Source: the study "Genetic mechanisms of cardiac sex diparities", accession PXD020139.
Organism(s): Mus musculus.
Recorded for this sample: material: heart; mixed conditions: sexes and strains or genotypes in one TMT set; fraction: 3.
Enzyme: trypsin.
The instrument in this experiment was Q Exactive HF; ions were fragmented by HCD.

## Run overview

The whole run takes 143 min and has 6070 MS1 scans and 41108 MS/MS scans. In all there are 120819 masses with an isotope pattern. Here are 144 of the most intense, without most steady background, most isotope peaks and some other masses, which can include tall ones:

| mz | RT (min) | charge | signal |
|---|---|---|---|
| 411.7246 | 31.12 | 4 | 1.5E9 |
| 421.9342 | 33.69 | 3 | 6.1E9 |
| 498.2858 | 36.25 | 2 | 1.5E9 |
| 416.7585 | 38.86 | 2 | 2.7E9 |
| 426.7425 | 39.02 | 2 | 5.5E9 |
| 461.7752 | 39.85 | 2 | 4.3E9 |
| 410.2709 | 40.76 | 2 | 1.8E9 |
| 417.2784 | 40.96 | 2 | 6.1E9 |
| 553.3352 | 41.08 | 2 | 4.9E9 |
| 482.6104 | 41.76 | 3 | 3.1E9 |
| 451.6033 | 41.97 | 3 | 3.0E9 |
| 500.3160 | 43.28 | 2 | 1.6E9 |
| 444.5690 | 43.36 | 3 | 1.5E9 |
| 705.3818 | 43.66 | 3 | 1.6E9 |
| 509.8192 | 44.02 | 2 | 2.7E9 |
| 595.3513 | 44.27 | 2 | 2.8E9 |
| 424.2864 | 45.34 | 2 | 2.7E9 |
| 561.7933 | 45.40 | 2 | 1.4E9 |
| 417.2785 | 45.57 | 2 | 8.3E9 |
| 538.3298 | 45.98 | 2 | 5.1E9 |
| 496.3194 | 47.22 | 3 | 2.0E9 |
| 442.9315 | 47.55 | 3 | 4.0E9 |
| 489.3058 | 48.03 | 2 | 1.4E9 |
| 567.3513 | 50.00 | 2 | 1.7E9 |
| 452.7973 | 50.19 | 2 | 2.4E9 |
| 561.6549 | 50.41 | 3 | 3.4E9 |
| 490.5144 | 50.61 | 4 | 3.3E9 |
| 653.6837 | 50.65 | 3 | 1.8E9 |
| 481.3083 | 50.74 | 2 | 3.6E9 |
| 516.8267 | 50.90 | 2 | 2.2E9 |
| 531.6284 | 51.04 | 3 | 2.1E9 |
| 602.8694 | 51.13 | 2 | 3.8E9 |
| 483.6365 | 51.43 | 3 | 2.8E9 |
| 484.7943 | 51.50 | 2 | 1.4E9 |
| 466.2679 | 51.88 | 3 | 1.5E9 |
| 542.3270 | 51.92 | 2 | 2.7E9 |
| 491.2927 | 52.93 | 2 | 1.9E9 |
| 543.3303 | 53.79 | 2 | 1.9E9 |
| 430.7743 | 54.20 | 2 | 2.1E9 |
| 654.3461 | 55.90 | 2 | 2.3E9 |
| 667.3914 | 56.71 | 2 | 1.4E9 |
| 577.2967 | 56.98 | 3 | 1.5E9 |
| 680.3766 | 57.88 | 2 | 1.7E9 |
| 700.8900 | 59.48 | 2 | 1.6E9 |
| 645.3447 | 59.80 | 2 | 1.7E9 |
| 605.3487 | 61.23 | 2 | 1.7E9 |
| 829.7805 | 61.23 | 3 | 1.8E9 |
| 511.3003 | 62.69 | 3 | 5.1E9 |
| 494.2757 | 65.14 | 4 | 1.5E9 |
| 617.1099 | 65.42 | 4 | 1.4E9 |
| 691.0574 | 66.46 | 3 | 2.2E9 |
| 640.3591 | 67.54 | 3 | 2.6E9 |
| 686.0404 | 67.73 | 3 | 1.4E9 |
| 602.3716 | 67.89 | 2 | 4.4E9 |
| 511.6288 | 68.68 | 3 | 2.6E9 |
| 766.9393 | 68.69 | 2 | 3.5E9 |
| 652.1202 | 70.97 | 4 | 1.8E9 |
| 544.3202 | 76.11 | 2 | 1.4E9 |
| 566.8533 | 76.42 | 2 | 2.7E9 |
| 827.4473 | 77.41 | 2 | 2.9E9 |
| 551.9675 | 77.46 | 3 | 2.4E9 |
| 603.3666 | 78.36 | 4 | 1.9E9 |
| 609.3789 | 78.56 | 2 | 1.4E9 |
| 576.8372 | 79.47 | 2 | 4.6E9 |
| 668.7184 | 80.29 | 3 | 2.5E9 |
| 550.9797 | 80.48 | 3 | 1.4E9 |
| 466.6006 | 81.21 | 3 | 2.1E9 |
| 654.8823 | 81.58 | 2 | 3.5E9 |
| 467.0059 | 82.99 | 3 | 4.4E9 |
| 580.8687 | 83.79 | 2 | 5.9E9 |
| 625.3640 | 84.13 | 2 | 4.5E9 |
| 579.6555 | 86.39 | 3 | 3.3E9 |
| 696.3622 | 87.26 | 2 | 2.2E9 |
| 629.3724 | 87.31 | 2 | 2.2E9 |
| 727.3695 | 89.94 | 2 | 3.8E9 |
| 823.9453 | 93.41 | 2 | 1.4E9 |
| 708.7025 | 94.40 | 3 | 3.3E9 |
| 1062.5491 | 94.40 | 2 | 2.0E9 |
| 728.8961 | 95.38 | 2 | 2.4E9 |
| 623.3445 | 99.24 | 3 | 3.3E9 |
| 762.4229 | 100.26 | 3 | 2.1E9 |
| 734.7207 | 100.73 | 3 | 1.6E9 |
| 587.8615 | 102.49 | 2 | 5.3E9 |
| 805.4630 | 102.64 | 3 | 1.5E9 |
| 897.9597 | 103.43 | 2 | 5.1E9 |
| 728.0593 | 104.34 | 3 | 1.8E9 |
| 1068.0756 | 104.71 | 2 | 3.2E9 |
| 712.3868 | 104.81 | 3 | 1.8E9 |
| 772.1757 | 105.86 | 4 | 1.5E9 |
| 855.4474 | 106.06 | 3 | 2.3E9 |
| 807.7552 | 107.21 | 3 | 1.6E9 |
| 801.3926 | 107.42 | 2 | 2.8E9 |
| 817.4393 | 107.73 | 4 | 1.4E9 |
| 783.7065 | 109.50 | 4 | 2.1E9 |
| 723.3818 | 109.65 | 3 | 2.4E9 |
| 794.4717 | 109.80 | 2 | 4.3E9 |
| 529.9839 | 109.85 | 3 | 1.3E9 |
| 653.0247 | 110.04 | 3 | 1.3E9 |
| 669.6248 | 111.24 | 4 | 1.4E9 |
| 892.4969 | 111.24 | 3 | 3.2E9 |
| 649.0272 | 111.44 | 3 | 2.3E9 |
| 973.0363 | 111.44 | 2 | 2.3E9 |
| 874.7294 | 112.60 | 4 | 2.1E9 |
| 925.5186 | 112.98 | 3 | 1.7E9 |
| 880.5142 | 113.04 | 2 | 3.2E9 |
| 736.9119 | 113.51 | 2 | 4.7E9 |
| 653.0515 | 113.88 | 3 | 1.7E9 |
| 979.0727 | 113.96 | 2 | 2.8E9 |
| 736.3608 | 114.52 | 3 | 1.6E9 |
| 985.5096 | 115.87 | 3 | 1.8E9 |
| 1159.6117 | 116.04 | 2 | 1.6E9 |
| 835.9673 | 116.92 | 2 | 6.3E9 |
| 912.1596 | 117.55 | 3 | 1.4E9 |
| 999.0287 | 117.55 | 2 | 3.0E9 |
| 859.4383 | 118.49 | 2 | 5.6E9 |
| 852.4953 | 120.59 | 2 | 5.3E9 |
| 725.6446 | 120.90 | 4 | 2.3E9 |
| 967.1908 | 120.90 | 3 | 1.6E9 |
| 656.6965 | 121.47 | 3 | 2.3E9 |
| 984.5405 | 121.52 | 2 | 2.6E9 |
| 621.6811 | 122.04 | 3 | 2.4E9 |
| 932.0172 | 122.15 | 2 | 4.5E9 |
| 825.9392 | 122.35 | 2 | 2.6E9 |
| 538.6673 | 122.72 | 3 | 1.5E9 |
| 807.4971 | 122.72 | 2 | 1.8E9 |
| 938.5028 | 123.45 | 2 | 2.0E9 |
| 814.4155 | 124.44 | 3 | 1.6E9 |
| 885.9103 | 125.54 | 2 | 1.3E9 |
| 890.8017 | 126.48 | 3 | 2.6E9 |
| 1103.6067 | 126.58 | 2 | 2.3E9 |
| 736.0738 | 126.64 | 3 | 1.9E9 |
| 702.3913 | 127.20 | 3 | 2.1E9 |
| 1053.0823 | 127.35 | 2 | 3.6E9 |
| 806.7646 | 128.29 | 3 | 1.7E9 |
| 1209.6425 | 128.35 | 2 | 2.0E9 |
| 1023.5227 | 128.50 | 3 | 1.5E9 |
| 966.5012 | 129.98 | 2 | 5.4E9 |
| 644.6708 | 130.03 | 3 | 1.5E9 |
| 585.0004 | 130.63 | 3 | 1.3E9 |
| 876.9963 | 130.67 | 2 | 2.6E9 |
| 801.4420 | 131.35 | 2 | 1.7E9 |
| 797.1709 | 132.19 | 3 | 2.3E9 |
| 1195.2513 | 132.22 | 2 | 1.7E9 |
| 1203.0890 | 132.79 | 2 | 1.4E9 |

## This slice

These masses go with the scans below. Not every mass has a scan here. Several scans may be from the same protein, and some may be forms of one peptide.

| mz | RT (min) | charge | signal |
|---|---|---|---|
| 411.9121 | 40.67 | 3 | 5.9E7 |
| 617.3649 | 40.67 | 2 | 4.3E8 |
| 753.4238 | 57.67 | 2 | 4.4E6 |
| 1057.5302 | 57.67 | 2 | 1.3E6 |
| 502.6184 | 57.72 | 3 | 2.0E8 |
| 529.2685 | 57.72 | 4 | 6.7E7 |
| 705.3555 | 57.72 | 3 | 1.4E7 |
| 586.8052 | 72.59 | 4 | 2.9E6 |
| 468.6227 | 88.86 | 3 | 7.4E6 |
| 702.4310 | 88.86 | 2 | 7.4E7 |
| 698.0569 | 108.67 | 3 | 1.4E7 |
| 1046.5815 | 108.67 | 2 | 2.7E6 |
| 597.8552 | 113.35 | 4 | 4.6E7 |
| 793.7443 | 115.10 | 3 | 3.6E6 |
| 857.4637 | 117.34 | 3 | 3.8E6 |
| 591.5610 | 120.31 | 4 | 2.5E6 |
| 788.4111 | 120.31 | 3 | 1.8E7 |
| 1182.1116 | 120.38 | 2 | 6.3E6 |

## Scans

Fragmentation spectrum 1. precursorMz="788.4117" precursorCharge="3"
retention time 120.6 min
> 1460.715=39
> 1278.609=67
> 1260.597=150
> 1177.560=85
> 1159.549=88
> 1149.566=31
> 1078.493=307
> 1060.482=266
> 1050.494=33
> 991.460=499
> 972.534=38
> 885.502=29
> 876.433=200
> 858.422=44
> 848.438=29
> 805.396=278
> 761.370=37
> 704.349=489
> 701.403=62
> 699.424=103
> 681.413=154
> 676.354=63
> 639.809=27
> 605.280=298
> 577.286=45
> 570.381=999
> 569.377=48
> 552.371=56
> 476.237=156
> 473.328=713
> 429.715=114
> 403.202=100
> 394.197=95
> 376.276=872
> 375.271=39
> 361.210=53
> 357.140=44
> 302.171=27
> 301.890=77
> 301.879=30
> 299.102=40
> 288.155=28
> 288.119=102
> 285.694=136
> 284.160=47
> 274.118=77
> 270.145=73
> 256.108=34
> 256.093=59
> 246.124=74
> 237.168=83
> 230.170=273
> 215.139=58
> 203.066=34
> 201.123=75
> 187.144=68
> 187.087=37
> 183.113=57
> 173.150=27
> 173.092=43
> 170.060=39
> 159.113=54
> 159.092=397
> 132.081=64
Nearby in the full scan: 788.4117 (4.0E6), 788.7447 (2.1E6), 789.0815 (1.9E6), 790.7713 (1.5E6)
Call: (tmt)-MDEVTADSVTLSWEPPK(tmt) (confidence 99%)
Protein: Titin (Ttn, A2ASS6)
Ion assignments:
Imm-W: 159.092
internal TA: 173.092
internal VT-H2O: 183.113
internal TL-CO: 187.144
internal VT: 201.123
internal DS: 203.066
internal TL: 215.139
tag ion: 230.170
y2^2: 237.168
internal SW-CO: 246.124
internal SW-H2O: 256.108
internal SVT-H2O: 270.145
internal SW: 274.118
internal TLS-H2O: 284.160
y3^2: 285.694
internal TAD: 288.119
internal SVT: 288.155
internal TLS: 302.171
b1: 361.210
y1: 376.276
y2: 473.328
b2: 476.237
y3-H2O: 552.371
y3: 570.381
a3: 577.286
b3: 605.280
a4: 676.354
y4-H2O: 681.413
y4: 699.424
b4: 704.349
b5: 805.396
a6: 848.438
b6-H2O: 858.422
b6: 876.433
y5: 885.502
y6: 972.534
b7: 991.460
a8: 1050.494
b8-H2O: 1060.482
b8: 1078.493
a9: 1149.566
b9-H2O: 1159.549
b9: 1177.560
b10-H2O: 1260.597
b10: 1278.609
b12-H2O: 1460.715

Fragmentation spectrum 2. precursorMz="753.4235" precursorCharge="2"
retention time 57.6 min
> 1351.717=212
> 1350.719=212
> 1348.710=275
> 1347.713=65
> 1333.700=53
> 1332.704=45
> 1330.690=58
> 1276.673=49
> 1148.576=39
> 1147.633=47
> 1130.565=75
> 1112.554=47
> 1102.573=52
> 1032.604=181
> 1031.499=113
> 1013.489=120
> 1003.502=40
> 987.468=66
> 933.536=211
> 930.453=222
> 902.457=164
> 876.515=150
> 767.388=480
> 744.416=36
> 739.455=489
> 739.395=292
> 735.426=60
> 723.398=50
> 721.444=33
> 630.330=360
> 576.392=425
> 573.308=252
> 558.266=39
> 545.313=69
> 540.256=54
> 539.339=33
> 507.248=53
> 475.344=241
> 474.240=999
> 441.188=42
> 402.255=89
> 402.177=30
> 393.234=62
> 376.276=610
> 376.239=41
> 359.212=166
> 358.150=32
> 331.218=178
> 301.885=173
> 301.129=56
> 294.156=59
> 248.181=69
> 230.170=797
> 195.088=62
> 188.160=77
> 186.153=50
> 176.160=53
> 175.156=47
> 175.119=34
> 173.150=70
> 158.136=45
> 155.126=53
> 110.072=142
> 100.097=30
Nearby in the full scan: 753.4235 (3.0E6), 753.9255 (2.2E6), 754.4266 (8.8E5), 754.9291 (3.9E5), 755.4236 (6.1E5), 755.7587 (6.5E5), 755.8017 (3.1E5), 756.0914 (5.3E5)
Call: (tmt)-EDVGHYTVK(tmt) (confidence 99%)
Protein: Titin (Ttn, A2ASS6)
Ion assignments:
Imm-H: 110.072
internal GH: 195.088
tag ion: 230.170
internal VGH: 294.156
internal HY: 301.129
a1: 331.218
internal GHY: 358.150
b1: 359.212
y1: 376.276
internal HYT: 402.177
b2: 474.240
y2: 475.344
b7-H2O^2: 507.248
a3: 545.313
b3: 573.308
y3: 576.392
b4: 630.330
y4-H2O: 721.444
a5: 739.395
y4: 739.455
parent-H2O^2: 744.416
b5: 767.388
y5: 876.515
a6: 902.457
b6: 930.453
y6: 933.536
a7: 1003.502
b7-H2O: 1013.489
b7: 1031.499
y7: 1032.604
a8: 1102.573
b8-H2O: 1112.554
b8: 1130.565
y8: 1147.633

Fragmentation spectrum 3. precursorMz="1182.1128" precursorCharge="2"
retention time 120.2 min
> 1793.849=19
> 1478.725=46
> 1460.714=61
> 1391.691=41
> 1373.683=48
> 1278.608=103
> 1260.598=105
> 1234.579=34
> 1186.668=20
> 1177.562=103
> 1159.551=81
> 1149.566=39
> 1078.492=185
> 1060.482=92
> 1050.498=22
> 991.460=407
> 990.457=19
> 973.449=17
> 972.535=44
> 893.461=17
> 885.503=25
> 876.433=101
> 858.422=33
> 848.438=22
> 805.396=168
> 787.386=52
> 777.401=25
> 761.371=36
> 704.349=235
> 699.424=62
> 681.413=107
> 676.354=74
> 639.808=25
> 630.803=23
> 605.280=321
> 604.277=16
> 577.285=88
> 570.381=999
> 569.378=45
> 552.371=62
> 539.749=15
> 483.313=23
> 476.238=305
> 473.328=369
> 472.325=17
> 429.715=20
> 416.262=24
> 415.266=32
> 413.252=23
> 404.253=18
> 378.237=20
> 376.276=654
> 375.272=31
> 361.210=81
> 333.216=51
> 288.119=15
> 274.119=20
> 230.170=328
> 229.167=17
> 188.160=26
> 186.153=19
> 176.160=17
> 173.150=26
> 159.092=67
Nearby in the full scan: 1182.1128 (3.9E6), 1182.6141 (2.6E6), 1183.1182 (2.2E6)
Same neutral mass as scan 1, at another charge and at about the same time. Recurring here: scan 1's b9, b10, y1, y2, y3, y4, y5 and y6.
Call: (tmt)-MDEVTADSVTLSWEPPK(tmt) (confidence 99%)
Protein: Titin (Ttn, A2ASS6)
Ion assignments:
Imm-W: 159.092
tag ion: 230.170
internal SW: 274.119
internal TAD: 288.119
a1: 333.216
b1: 361.210
y1: 376.276
y2: 473.328
b2: 476.238
y3-H2O: 552.371
y3: 570.381
a3: 577.285
b3: 605.280
a4: 676.354
y4-H2O: 681.413
y4: 699.424
b4: 704.349
a5: 777.401
b5-H2O: 787.386
b5: 805.396
a6: 848.438
b6-H2O: 858.422
b6: 876.433
y5: 885.503
y6: 972.535
b7-H2O: 973.449
b7: 991.460
a8: 1050.498
b8-H2O: 1060.482
b8: 1078.492
a9: 1149.566
b9-H2O: 1159.551
b9: 1177.562
y8: 1186.668
b10-H2O: 1260.598
b10: 1278.608
b11-H2O: 1373.683
b11: 1391.691
b12-H2O: 1460.714
b12: 1478.725
b14: 1793.849

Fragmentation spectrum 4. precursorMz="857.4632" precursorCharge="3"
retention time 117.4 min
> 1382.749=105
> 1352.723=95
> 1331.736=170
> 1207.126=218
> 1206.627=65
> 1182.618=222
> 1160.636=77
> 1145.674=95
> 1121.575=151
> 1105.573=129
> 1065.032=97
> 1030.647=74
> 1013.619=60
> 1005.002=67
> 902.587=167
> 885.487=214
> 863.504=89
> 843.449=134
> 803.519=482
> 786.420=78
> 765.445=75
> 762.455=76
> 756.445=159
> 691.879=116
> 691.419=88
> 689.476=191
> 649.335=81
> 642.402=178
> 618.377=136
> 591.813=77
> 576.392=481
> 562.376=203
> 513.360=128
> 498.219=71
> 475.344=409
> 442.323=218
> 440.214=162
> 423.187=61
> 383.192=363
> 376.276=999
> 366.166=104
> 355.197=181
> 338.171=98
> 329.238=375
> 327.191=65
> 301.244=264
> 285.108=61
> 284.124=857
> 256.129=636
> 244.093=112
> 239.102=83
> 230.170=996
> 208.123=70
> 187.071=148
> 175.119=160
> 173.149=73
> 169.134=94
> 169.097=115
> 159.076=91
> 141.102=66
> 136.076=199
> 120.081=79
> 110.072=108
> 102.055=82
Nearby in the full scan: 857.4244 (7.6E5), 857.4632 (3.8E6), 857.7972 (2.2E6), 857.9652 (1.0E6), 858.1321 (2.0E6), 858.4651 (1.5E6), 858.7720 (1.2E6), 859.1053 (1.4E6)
Call: (tmt)-VLAENEYGIGLPAETAESVK(tmt), carrying a sodium ion in place of a proton (+21.982 Da) at an undetermined site (confidence 90%)
Protein: Titin (Ttn, A2ASS6)
Ion assignments:
Imm-E: 102.055
Imm-Y: 136.076
tag ion: 230.170
a1: 301.244
b1: 329.238
y1: 376.276
b2: 442.323
y2: 475.344
b3: 513.360
y3: 562.376
y9^2: 591.813
b4: 642.402
y4: 691.419
b5: 756.445
y5: 762.455
y14^2: 843.449
y6: 863.504
b6: 885.487
y18^2: 1065.032
b8: 1105.573
y19^2: 1121.575
y9: 1182.618
y11: 1352.723

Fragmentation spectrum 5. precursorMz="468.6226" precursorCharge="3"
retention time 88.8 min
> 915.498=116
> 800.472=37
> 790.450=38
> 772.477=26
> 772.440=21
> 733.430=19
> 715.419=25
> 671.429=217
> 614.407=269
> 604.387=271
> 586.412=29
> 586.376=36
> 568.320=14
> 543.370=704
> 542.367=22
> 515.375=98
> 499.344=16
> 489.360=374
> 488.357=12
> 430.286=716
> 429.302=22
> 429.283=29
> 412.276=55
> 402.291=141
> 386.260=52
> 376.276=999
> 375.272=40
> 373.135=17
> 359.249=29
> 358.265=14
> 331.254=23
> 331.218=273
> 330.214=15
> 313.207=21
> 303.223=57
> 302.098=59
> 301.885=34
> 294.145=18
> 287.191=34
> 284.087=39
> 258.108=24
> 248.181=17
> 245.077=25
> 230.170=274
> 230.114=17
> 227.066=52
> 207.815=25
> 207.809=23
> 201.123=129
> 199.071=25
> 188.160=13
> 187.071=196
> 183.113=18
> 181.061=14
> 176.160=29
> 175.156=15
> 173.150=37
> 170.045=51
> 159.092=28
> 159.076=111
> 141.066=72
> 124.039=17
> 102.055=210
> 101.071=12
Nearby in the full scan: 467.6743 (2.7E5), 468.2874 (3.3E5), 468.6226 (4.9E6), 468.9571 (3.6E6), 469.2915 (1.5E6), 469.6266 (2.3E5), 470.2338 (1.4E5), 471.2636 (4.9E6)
Call: (tmt)-TVLAGEDLK(tmt) (confidence 99%)
Protein: Titin (Ttn, A2ASS6)
Ion assignments:
Imm-E: 102.055
internal GE-CO: 159.076
internal GE: 187.071
internal ED-H2O: 227.066
tag ion: 230.170
internal ED: 245.077
internal AGE: 258.108
internal GED-H2O: 284.087
internal GED: 302.098
a1: 303.223
b1: 331.218
y1-H2O: 358.265
y1-NH3: 359.249
internal AGED: 373.135
y1: 376.276
a2: 402.291
b2-H2O: 412.276
b2: 430.286
y2: 489.360
a3: 515.375
b3: 543.370
y3-H2O: 586.376
a4: 586.412
y3: 604.387
b4: 614.407
b5: 671.429
y4-H2O: 715.419
y4: 733.430
y5-H2O: 772.440
a6: 772.477
y5: 790.450
b6: 800.472
b7: 915.498

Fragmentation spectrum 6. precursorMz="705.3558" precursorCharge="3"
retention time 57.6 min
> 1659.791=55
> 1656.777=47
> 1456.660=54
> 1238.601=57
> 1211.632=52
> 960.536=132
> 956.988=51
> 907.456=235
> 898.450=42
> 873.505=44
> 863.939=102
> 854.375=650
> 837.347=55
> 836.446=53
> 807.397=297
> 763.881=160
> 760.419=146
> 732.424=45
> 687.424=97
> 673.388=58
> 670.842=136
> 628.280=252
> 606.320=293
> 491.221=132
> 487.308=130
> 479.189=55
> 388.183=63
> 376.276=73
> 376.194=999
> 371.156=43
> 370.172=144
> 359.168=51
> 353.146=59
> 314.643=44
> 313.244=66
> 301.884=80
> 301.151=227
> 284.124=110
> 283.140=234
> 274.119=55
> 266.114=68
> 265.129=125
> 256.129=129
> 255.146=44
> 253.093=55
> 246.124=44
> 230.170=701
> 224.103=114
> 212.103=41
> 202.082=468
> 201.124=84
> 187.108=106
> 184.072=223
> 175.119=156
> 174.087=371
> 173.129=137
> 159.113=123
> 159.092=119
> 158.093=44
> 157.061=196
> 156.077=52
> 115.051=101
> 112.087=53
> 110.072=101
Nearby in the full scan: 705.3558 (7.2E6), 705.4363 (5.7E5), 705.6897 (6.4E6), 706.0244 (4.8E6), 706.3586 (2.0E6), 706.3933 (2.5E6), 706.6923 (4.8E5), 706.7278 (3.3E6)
Call: NSVSLSWEK(tmt)PEHDGGSR (confidence 99%)
Protein: Titin (Ttn, A2ASS6)
Ion assignments:
Imm-H: 110.072
Imm-R-NH3: 112.087
internal GG: 115.051
y1-NH3: 158.093
Imm-W: 159.092
internal SV-CO: 159.113
internal SL-CO: 173.129
a2: 174.087
y1: 175.119
b2-H2O: 184.072
internal SV: 187.108
internal SL: 201.124
b2: 202.082
tag ion: 230.170
internal SW-CO: 246.124
internal HD: 253.093
internal SW: 274.119
b3-H2O: 283.140
b3-NH3: 284.124
b3: 301.151
y6^2: 314.643
y4-NH3: 359.168
b4-H2O: 370.172
b4-NH3: 371.156
y4: 376.194
b4: 388.183
internal PEHD: 479.189
internal EK(tmt): 487.308
y5: 491.221
y9^2: 606.320
y6: 628.280
y10^2: 670.842
internal WEK(tmt): 673.388
internal SWEK(tmt): 760.419
y11^2: 763.881
y12^2: 807.397
y8-NH3: 837.347
y8: 854.375
y13^2: 863.939
b14^2: 898.450
y14^2: 907.456
y15^2: 956.988
y9: 1211.632

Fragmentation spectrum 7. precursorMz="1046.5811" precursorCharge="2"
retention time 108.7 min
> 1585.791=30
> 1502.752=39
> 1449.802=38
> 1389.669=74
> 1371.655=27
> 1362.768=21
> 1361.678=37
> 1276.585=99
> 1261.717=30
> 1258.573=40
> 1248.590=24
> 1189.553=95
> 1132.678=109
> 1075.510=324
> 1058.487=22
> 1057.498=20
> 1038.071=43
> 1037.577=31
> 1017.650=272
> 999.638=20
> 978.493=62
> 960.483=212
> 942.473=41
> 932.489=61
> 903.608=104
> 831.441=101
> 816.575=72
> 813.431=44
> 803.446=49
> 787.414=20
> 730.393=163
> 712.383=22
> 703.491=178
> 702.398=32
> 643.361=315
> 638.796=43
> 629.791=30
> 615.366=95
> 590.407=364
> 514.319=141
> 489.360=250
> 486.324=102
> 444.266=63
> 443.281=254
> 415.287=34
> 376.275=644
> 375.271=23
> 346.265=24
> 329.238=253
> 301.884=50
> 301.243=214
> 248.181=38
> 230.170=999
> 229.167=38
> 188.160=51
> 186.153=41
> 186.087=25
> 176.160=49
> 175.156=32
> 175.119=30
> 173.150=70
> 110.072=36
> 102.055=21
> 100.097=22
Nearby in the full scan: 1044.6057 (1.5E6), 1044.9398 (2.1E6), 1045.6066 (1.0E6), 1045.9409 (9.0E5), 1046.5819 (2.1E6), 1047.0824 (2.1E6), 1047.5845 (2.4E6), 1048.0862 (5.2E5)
Call: (tmt)-VNAESTEN(deam)NSLLTIK(tmt) (confidence 99%)
Protein: Titin (Ttn, A2ASS6)
Ion assignments:
Imm-E: 102.055
internal NA: 186.087
tag ion: 230.170
a1: 301.243
b1: 329.238
y1: 376.275
a2: 415.287
b2: 443.281
a3: 486.324
y2: 489.360
b3: 514.319
y3: 590.407
a4: 615.366
b4: 643.361
a5: 702.398
y4: 703.491
b5-H2O: 712.383
b5: 730.393
a6: 803.446
b6-H2O: 813.431
y5: 816.575
b6: 831.441
y6: 903.608
a7: 932.489
b7-H2O: 942.473
b7: 960.483
y7-H2O: 999.638
y7: 1017.650
parent-H2O^2: 1037.577
parent-NH3^2: 1038.071
b8-H2O: 1057.498
b8-NH3: 1058.487
b8: 1075.510
y8: 1132.678
b9: 1189.553
a10: 1248.590
b10-H2O: 1258.573
y9: 1261.717
b10: 1276.585
a11: 1361.678
y10: 1362.768
b11-H2O: 1371.655
b11: 1389.669
y11: 1449.802
b12: 1502.752
b13-H2O: 1585.791

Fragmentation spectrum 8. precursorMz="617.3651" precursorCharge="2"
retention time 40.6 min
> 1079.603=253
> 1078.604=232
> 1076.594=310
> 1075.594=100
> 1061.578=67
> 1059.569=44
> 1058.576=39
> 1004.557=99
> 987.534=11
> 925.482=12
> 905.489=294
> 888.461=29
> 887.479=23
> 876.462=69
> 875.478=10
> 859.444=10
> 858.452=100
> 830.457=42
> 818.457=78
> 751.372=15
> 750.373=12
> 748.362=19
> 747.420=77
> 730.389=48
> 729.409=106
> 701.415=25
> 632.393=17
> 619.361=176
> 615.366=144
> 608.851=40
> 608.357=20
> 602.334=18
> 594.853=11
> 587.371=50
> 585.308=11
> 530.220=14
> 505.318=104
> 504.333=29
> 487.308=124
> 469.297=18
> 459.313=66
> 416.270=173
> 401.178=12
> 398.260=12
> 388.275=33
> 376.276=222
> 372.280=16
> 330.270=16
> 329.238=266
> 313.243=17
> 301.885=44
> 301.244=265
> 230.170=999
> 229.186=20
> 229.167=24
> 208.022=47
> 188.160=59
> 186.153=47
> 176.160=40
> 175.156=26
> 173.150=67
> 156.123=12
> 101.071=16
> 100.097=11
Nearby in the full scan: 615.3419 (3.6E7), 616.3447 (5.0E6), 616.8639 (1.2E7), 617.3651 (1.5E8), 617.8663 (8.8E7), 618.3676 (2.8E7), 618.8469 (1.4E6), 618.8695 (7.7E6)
Call: (tmt)-VSAQNEK(tmt) (confidence 99%)
Protein: Titin (Ttn, A2ASS6)
Ion assignments:
Imm-Q: 101.071
tag ion: 230.170
a1: 301.244
b1: 329.238
y1: 376.276
a2: 388.275
b2-H2O: 398.260
internal SAQN: 401.178
b2: 416.270
a3: 459.313
b3-H2O: 469.297
b3: 487.308
y2: 505.318
a4: 587.371
y3-NH3: 602.334
parent-H2O^2: 608.357
parent-NH3^2: 608.851
b4: 615.366
y3: 619.361
a5: 701.415
b5: 729.409
y4-NH3: 730.389
y4: 747.420
y5: 818.457
a6: 830.457
b6: 858.452
y6-H2O: 887.479
y6-NH3: 888.461
y6: 905.489

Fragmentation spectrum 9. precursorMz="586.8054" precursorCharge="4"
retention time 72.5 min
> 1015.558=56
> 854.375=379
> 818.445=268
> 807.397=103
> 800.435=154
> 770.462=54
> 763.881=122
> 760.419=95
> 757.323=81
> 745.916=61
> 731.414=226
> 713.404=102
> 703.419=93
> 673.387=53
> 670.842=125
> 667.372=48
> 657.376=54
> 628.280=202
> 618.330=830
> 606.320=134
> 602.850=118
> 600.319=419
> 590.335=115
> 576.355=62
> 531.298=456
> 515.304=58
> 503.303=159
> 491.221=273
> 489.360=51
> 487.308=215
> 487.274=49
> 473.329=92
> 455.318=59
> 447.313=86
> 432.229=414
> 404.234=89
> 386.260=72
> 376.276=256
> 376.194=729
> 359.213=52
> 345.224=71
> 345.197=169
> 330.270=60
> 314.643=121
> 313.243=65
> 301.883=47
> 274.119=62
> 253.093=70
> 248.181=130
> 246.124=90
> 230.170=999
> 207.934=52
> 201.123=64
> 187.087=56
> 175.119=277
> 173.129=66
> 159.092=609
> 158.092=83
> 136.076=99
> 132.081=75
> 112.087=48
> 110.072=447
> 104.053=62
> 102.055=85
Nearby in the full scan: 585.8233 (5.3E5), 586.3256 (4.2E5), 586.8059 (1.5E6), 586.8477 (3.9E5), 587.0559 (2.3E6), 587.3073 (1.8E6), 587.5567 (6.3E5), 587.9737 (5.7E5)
Compared with scan 6, this peptide measures about 230.15 Da heavier. Recurring here: that scan's y5, y6, y6^2, y8, y9^2, y10^2, y11^2 and y12^2. Shifted by that mass: that scan's b2 to 432.229, b3 to 531.298, b4 to 618.330.
Call: (tmt)-N(deam)SVSLSWEK(tmt)PEHDGGSR (confidence 99%)
Protein: Titin (Ttn, A2ASS6)
Ion assignments:
Imm-E: 102.055
Imm-H: 110.072
Imm-R-NH3: 112.087
y1-NH3: 158.092
Imm-W: 159.092
internal SL-CO: 173.129
y1: 175.119
internal SL: 201.123
tag ion: 230.170
internal SW-CO: 246.124
internal HD: 253.093
internal SW: 274.119
y6^2: 314.643
b1: 345.197
y4: 376.194
a2: 404.234
b2: 432.229
internal K(tmt)P: 455.318
internal EK(tmt): 487.308
y5: 491.221
a3: 503.303
b3: 531.298
a4: 590.335
b4-H2O: 600.319
y9^2: 606.320
b4: 618.330
y6: 628.280
y10^2: 670.842
internal WEK(tmt): 673.387
a5: 703.419
b5-H2O: 713.404
b5: 731.414
b9^2: 745.916
y7: 757.323
internal SWEK(tmt): 760.419
y11^2: 763.881
b6-H2O: 800.435
y12^2: 807.397
b6: 818.445
y8: 854.375

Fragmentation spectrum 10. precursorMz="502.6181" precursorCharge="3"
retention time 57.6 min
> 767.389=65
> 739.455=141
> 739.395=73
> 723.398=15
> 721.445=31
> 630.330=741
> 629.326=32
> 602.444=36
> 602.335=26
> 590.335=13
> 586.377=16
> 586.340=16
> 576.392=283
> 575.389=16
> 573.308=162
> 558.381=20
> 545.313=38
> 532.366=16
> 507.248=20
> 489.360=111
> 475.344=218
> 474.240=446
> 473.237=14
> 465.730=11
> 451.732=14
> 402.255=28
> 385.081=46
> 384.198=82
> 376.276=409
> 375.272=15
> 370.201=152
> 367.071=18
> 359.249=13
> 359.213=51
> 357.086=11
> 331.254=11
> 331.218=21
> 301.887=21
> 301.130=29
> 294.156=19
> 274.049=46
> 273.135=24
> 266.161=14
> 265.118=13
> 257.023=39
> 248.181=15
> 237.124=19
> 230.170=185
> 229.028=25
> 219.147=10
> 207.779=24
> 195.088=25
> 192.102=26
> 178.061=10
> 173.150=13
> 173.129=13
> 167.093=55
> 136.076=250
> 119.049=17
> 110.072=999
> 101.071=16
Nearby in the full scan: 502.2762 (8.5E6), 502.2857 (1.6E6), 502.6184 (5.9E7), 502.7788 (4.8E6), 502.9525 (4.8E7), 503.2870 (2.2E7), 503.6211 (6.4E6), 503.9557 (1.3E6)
The same neutral mass as scan 2, in a different charge state and at about the same time. Shared peaks include scan 2's b2, b3, b4, b5, y1, y2, y3 and y4.
Call: (tmt)-EDVGHYTVK(tmt) (confidence 99%)
Protein: Titin (Ttn, A2ASS6)
Ion assignments:
Imm-H: 110.072
Imm-Y: 136.076
internal GH-CO: 167.093
internal GH: 195.088
tag ion: 230.170
internal YT-CO: 237.124
internal YT: 265.118
internal HY-CO: 273.135
internal VGH: 294.156
internal HY: 301.130
a1: 331.218
b1: 359.213
y1-NH3: 359.249
y1: 376.276
b5^2: 384.198
b6^2: 465.730
b2: 474.240
y2: 475.344
b7-H2O^2: 507.248
a3: 545.313
y3-H2O: 558.381
b3: 573.308
y3: 576.392
a4: 602.335
b4: 630.330
y4-H2O: 721.445
a5: 739.395
y4: 739.455
b5: 767.389

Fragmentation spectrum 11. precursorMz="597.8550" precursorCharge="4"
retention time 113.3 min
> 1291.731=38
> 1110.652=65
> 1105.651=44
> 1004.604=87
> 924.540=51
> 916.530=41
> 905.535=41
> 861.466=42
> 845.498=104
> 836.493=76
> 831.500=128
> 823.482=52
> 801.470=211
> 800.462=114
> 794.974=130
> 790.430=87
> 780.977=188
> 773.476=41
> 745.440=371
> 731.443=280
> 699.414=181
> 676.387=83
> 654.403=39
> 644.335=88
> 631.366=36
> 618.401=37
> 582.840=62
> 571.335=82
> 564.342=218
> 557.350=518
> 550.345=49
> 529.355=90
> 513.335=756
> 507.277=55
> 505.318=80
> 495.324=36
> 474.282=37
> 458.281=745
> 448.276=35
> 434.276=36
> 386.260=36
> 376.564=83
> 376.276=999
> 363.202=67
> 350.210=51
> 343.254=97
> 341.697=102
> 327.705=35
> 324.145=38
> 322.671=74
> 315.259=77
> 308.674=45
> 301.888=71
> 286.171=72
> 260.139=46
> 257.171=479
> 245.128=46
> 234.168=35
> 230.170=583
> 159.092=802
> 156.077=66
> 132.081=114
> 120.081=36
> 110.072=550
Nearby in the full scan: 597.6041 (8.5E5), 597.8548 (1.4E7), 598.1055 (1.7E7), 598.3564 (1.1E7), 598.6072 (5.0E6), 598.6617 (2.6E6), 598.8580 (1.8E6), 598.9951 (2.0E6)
Call: (tmt)-IDVPFIGRPPPAVTWHK(tmt) (confidence 99%)
Protein: Titin (Ttn, A2ASS6)
Ion assignments:
Imm-H: 110.072
Imm-F: 120.081
Imm-W: 159.092
tag ion: 230.170
internal PF: 245.128
y2^2: 257.171
a1: 315.259
internal WH: 324.145
y3-NH3^2: 341.697
b1: 343.254
y3^2: 350.210
internal PPPA: 363.202
y1: 376.276
b2: 458.281
internal FIGR: 474.282
y2-H2O: 495.324
y2: 513.335
a3: 529.355
b3: 557.350
b8^2: 564.342
internal PFIGR: 571.335
y8^2: 582.840
y9^2: 631.366
b4: 654.403
y3: 699.414
b12^2: 745.440
a5: 773.476
b13^2: 794.974
y4: 800.462
b5: 801.470
b14-H2O^2: 836.493
b14^2: 845.498
y14^2: 916.530
b8-NH3: 1110.652

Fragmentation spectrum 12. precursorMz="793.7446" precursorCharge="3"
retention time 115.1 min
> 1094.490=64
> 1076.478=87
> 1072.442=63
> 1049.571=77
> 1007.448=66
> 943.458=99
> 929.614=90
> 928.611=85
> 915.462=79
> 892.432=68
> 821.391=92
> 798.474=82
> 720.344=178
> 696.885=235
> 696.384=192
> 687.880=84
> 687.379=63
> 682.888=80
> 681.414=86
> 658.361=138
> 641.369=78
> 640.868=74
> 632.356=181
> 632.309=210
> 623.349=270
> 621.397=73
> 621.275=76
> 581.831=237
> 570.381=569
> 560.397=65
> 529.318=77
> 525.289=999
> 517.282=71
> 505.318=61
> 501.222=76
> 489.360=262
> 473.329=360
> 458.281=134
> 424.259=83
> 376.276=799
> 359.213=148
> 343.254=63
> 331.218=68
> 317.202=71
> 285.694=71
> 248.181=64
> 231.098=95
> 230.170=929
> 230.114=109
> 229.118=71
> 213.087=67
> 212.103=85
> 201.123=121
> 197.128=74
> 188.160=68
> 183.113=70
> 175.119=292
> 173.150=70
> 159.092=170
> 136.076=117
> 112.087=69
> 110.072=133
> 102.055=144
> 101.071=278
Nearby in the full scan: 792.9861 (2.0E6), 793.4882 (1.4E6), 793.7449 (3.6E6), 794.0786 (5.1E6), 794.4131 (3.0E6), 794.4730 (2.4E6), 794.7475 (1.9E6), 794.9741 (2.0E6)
Compared with scan 1, the neutral mass is about 16.00 Da heavier. Shared peaks include scan 1's y1, y2, y3 and y3^2. Shifted by that mass: that scan's b3 to 621.275, b4 to 720.344, b5 to 821.391, b6 to 892.432, b7 to 1007.448.
Call: (tmt)-M(ox)DEVTADSVTLSWEPPK(tmt) (confidence 99%)
Protein: Titin (Ttn, A2ASS6)
Ion assignments:
Imm-E: 102.055
Imm-W: 159.092
tag ion: 230.170
y3^2: 285.694
y1: 376.276
y2: 473.329
y3: 570.381
b3: 621.275
y4-H2O: 681.414
b4: 720.344
b5: 821.391
b6: 892.432
b7-CH4SO: 943.458
b7: 1007.448
b8-H2O: 1076.478
b8: 1094.490

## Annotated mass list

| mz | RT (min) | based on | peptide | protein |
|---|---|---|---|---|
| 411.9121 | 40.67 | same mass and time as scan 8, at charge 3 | (tmt)-VSAQNEK(tmt) | Ttn |
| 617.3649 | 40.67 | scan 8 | (tmt)-VSAQNEK(tmt) | Ttn |
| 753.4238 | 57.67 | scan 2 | (tmt)-EDVGHYTVK(tmt) | Ttn |
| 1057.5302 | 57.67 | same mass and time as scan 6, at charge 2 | NSVSLSWEK(tmt)PEHDGGSR | Ttn |
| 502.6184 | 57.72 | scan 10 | (tmt)-EDVGHYTVK(tmt) | Ttn |
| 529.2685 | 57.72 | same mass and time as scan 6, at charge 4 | NSVSLSWEK(tmt)PEHDGGSR | Ttn |
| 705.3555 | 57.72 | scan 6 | NSVSLSWEK(tmt)PEHDGGSR | Ttn |
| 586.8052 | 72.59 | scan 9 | (tmt)-N(deam)SVSLSWEK(tmt)PEHDGGSR | Ttn |
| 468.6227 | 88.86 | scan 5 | (tmt)-TVLAGEDLK(tmt) | Ttn |
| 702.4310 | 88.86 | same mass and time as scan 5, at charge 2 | (tmt)-TVLAGEDLK(tmt) | Ttn |
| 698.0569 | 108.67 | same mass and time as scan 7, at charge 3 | (tmt)-VNAESTEN(deam)NSLLTIK(tmt) | Ttn |
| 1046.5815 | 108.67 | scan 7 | (tmt)-VNAESTEN(deam)NSLLTIK(tmt) | Ttn |
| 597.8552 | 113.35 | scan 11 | (tmt)-IDVPFIGRPPPAVTWHK(tmt) | Ttn |
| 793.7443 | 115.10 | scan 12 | (tmt)-M(ox)DEVTADSVTLSWEPPK(tmt) | Ttn |
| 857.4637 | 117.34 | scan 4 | (tmt)-VLAENEYGIGLPAETAESVK(tmt) with a sodium ion in place of a proton (+21.982 Da); the site is not settled | Ttn |
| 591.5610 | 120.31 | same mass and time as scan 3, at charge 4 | (tmt)-MDEVTADSVTLSWEPPK(tmt) | Ttn |
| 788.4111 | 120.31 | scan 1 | (tmt)-MDEVTADSVTLSWEPPK(tmt) | Ttn |
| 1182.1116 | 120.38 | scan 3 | (tmt)-MDEVTADSVTLSWEPPK(tmt) | Ttn |

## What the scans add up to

- Scans 1, 2, 3, 4, 5, 6, 7, 8, 9, 10, 11 and 12: 8 peptides of Titin (Ttn, A2ASS6). These scans cover residues 23814-23833, 23852-23868, 23910-23916, 23947-23972, 23983-23997, 24002-24010 and 24039-24055 of its 35213 residues.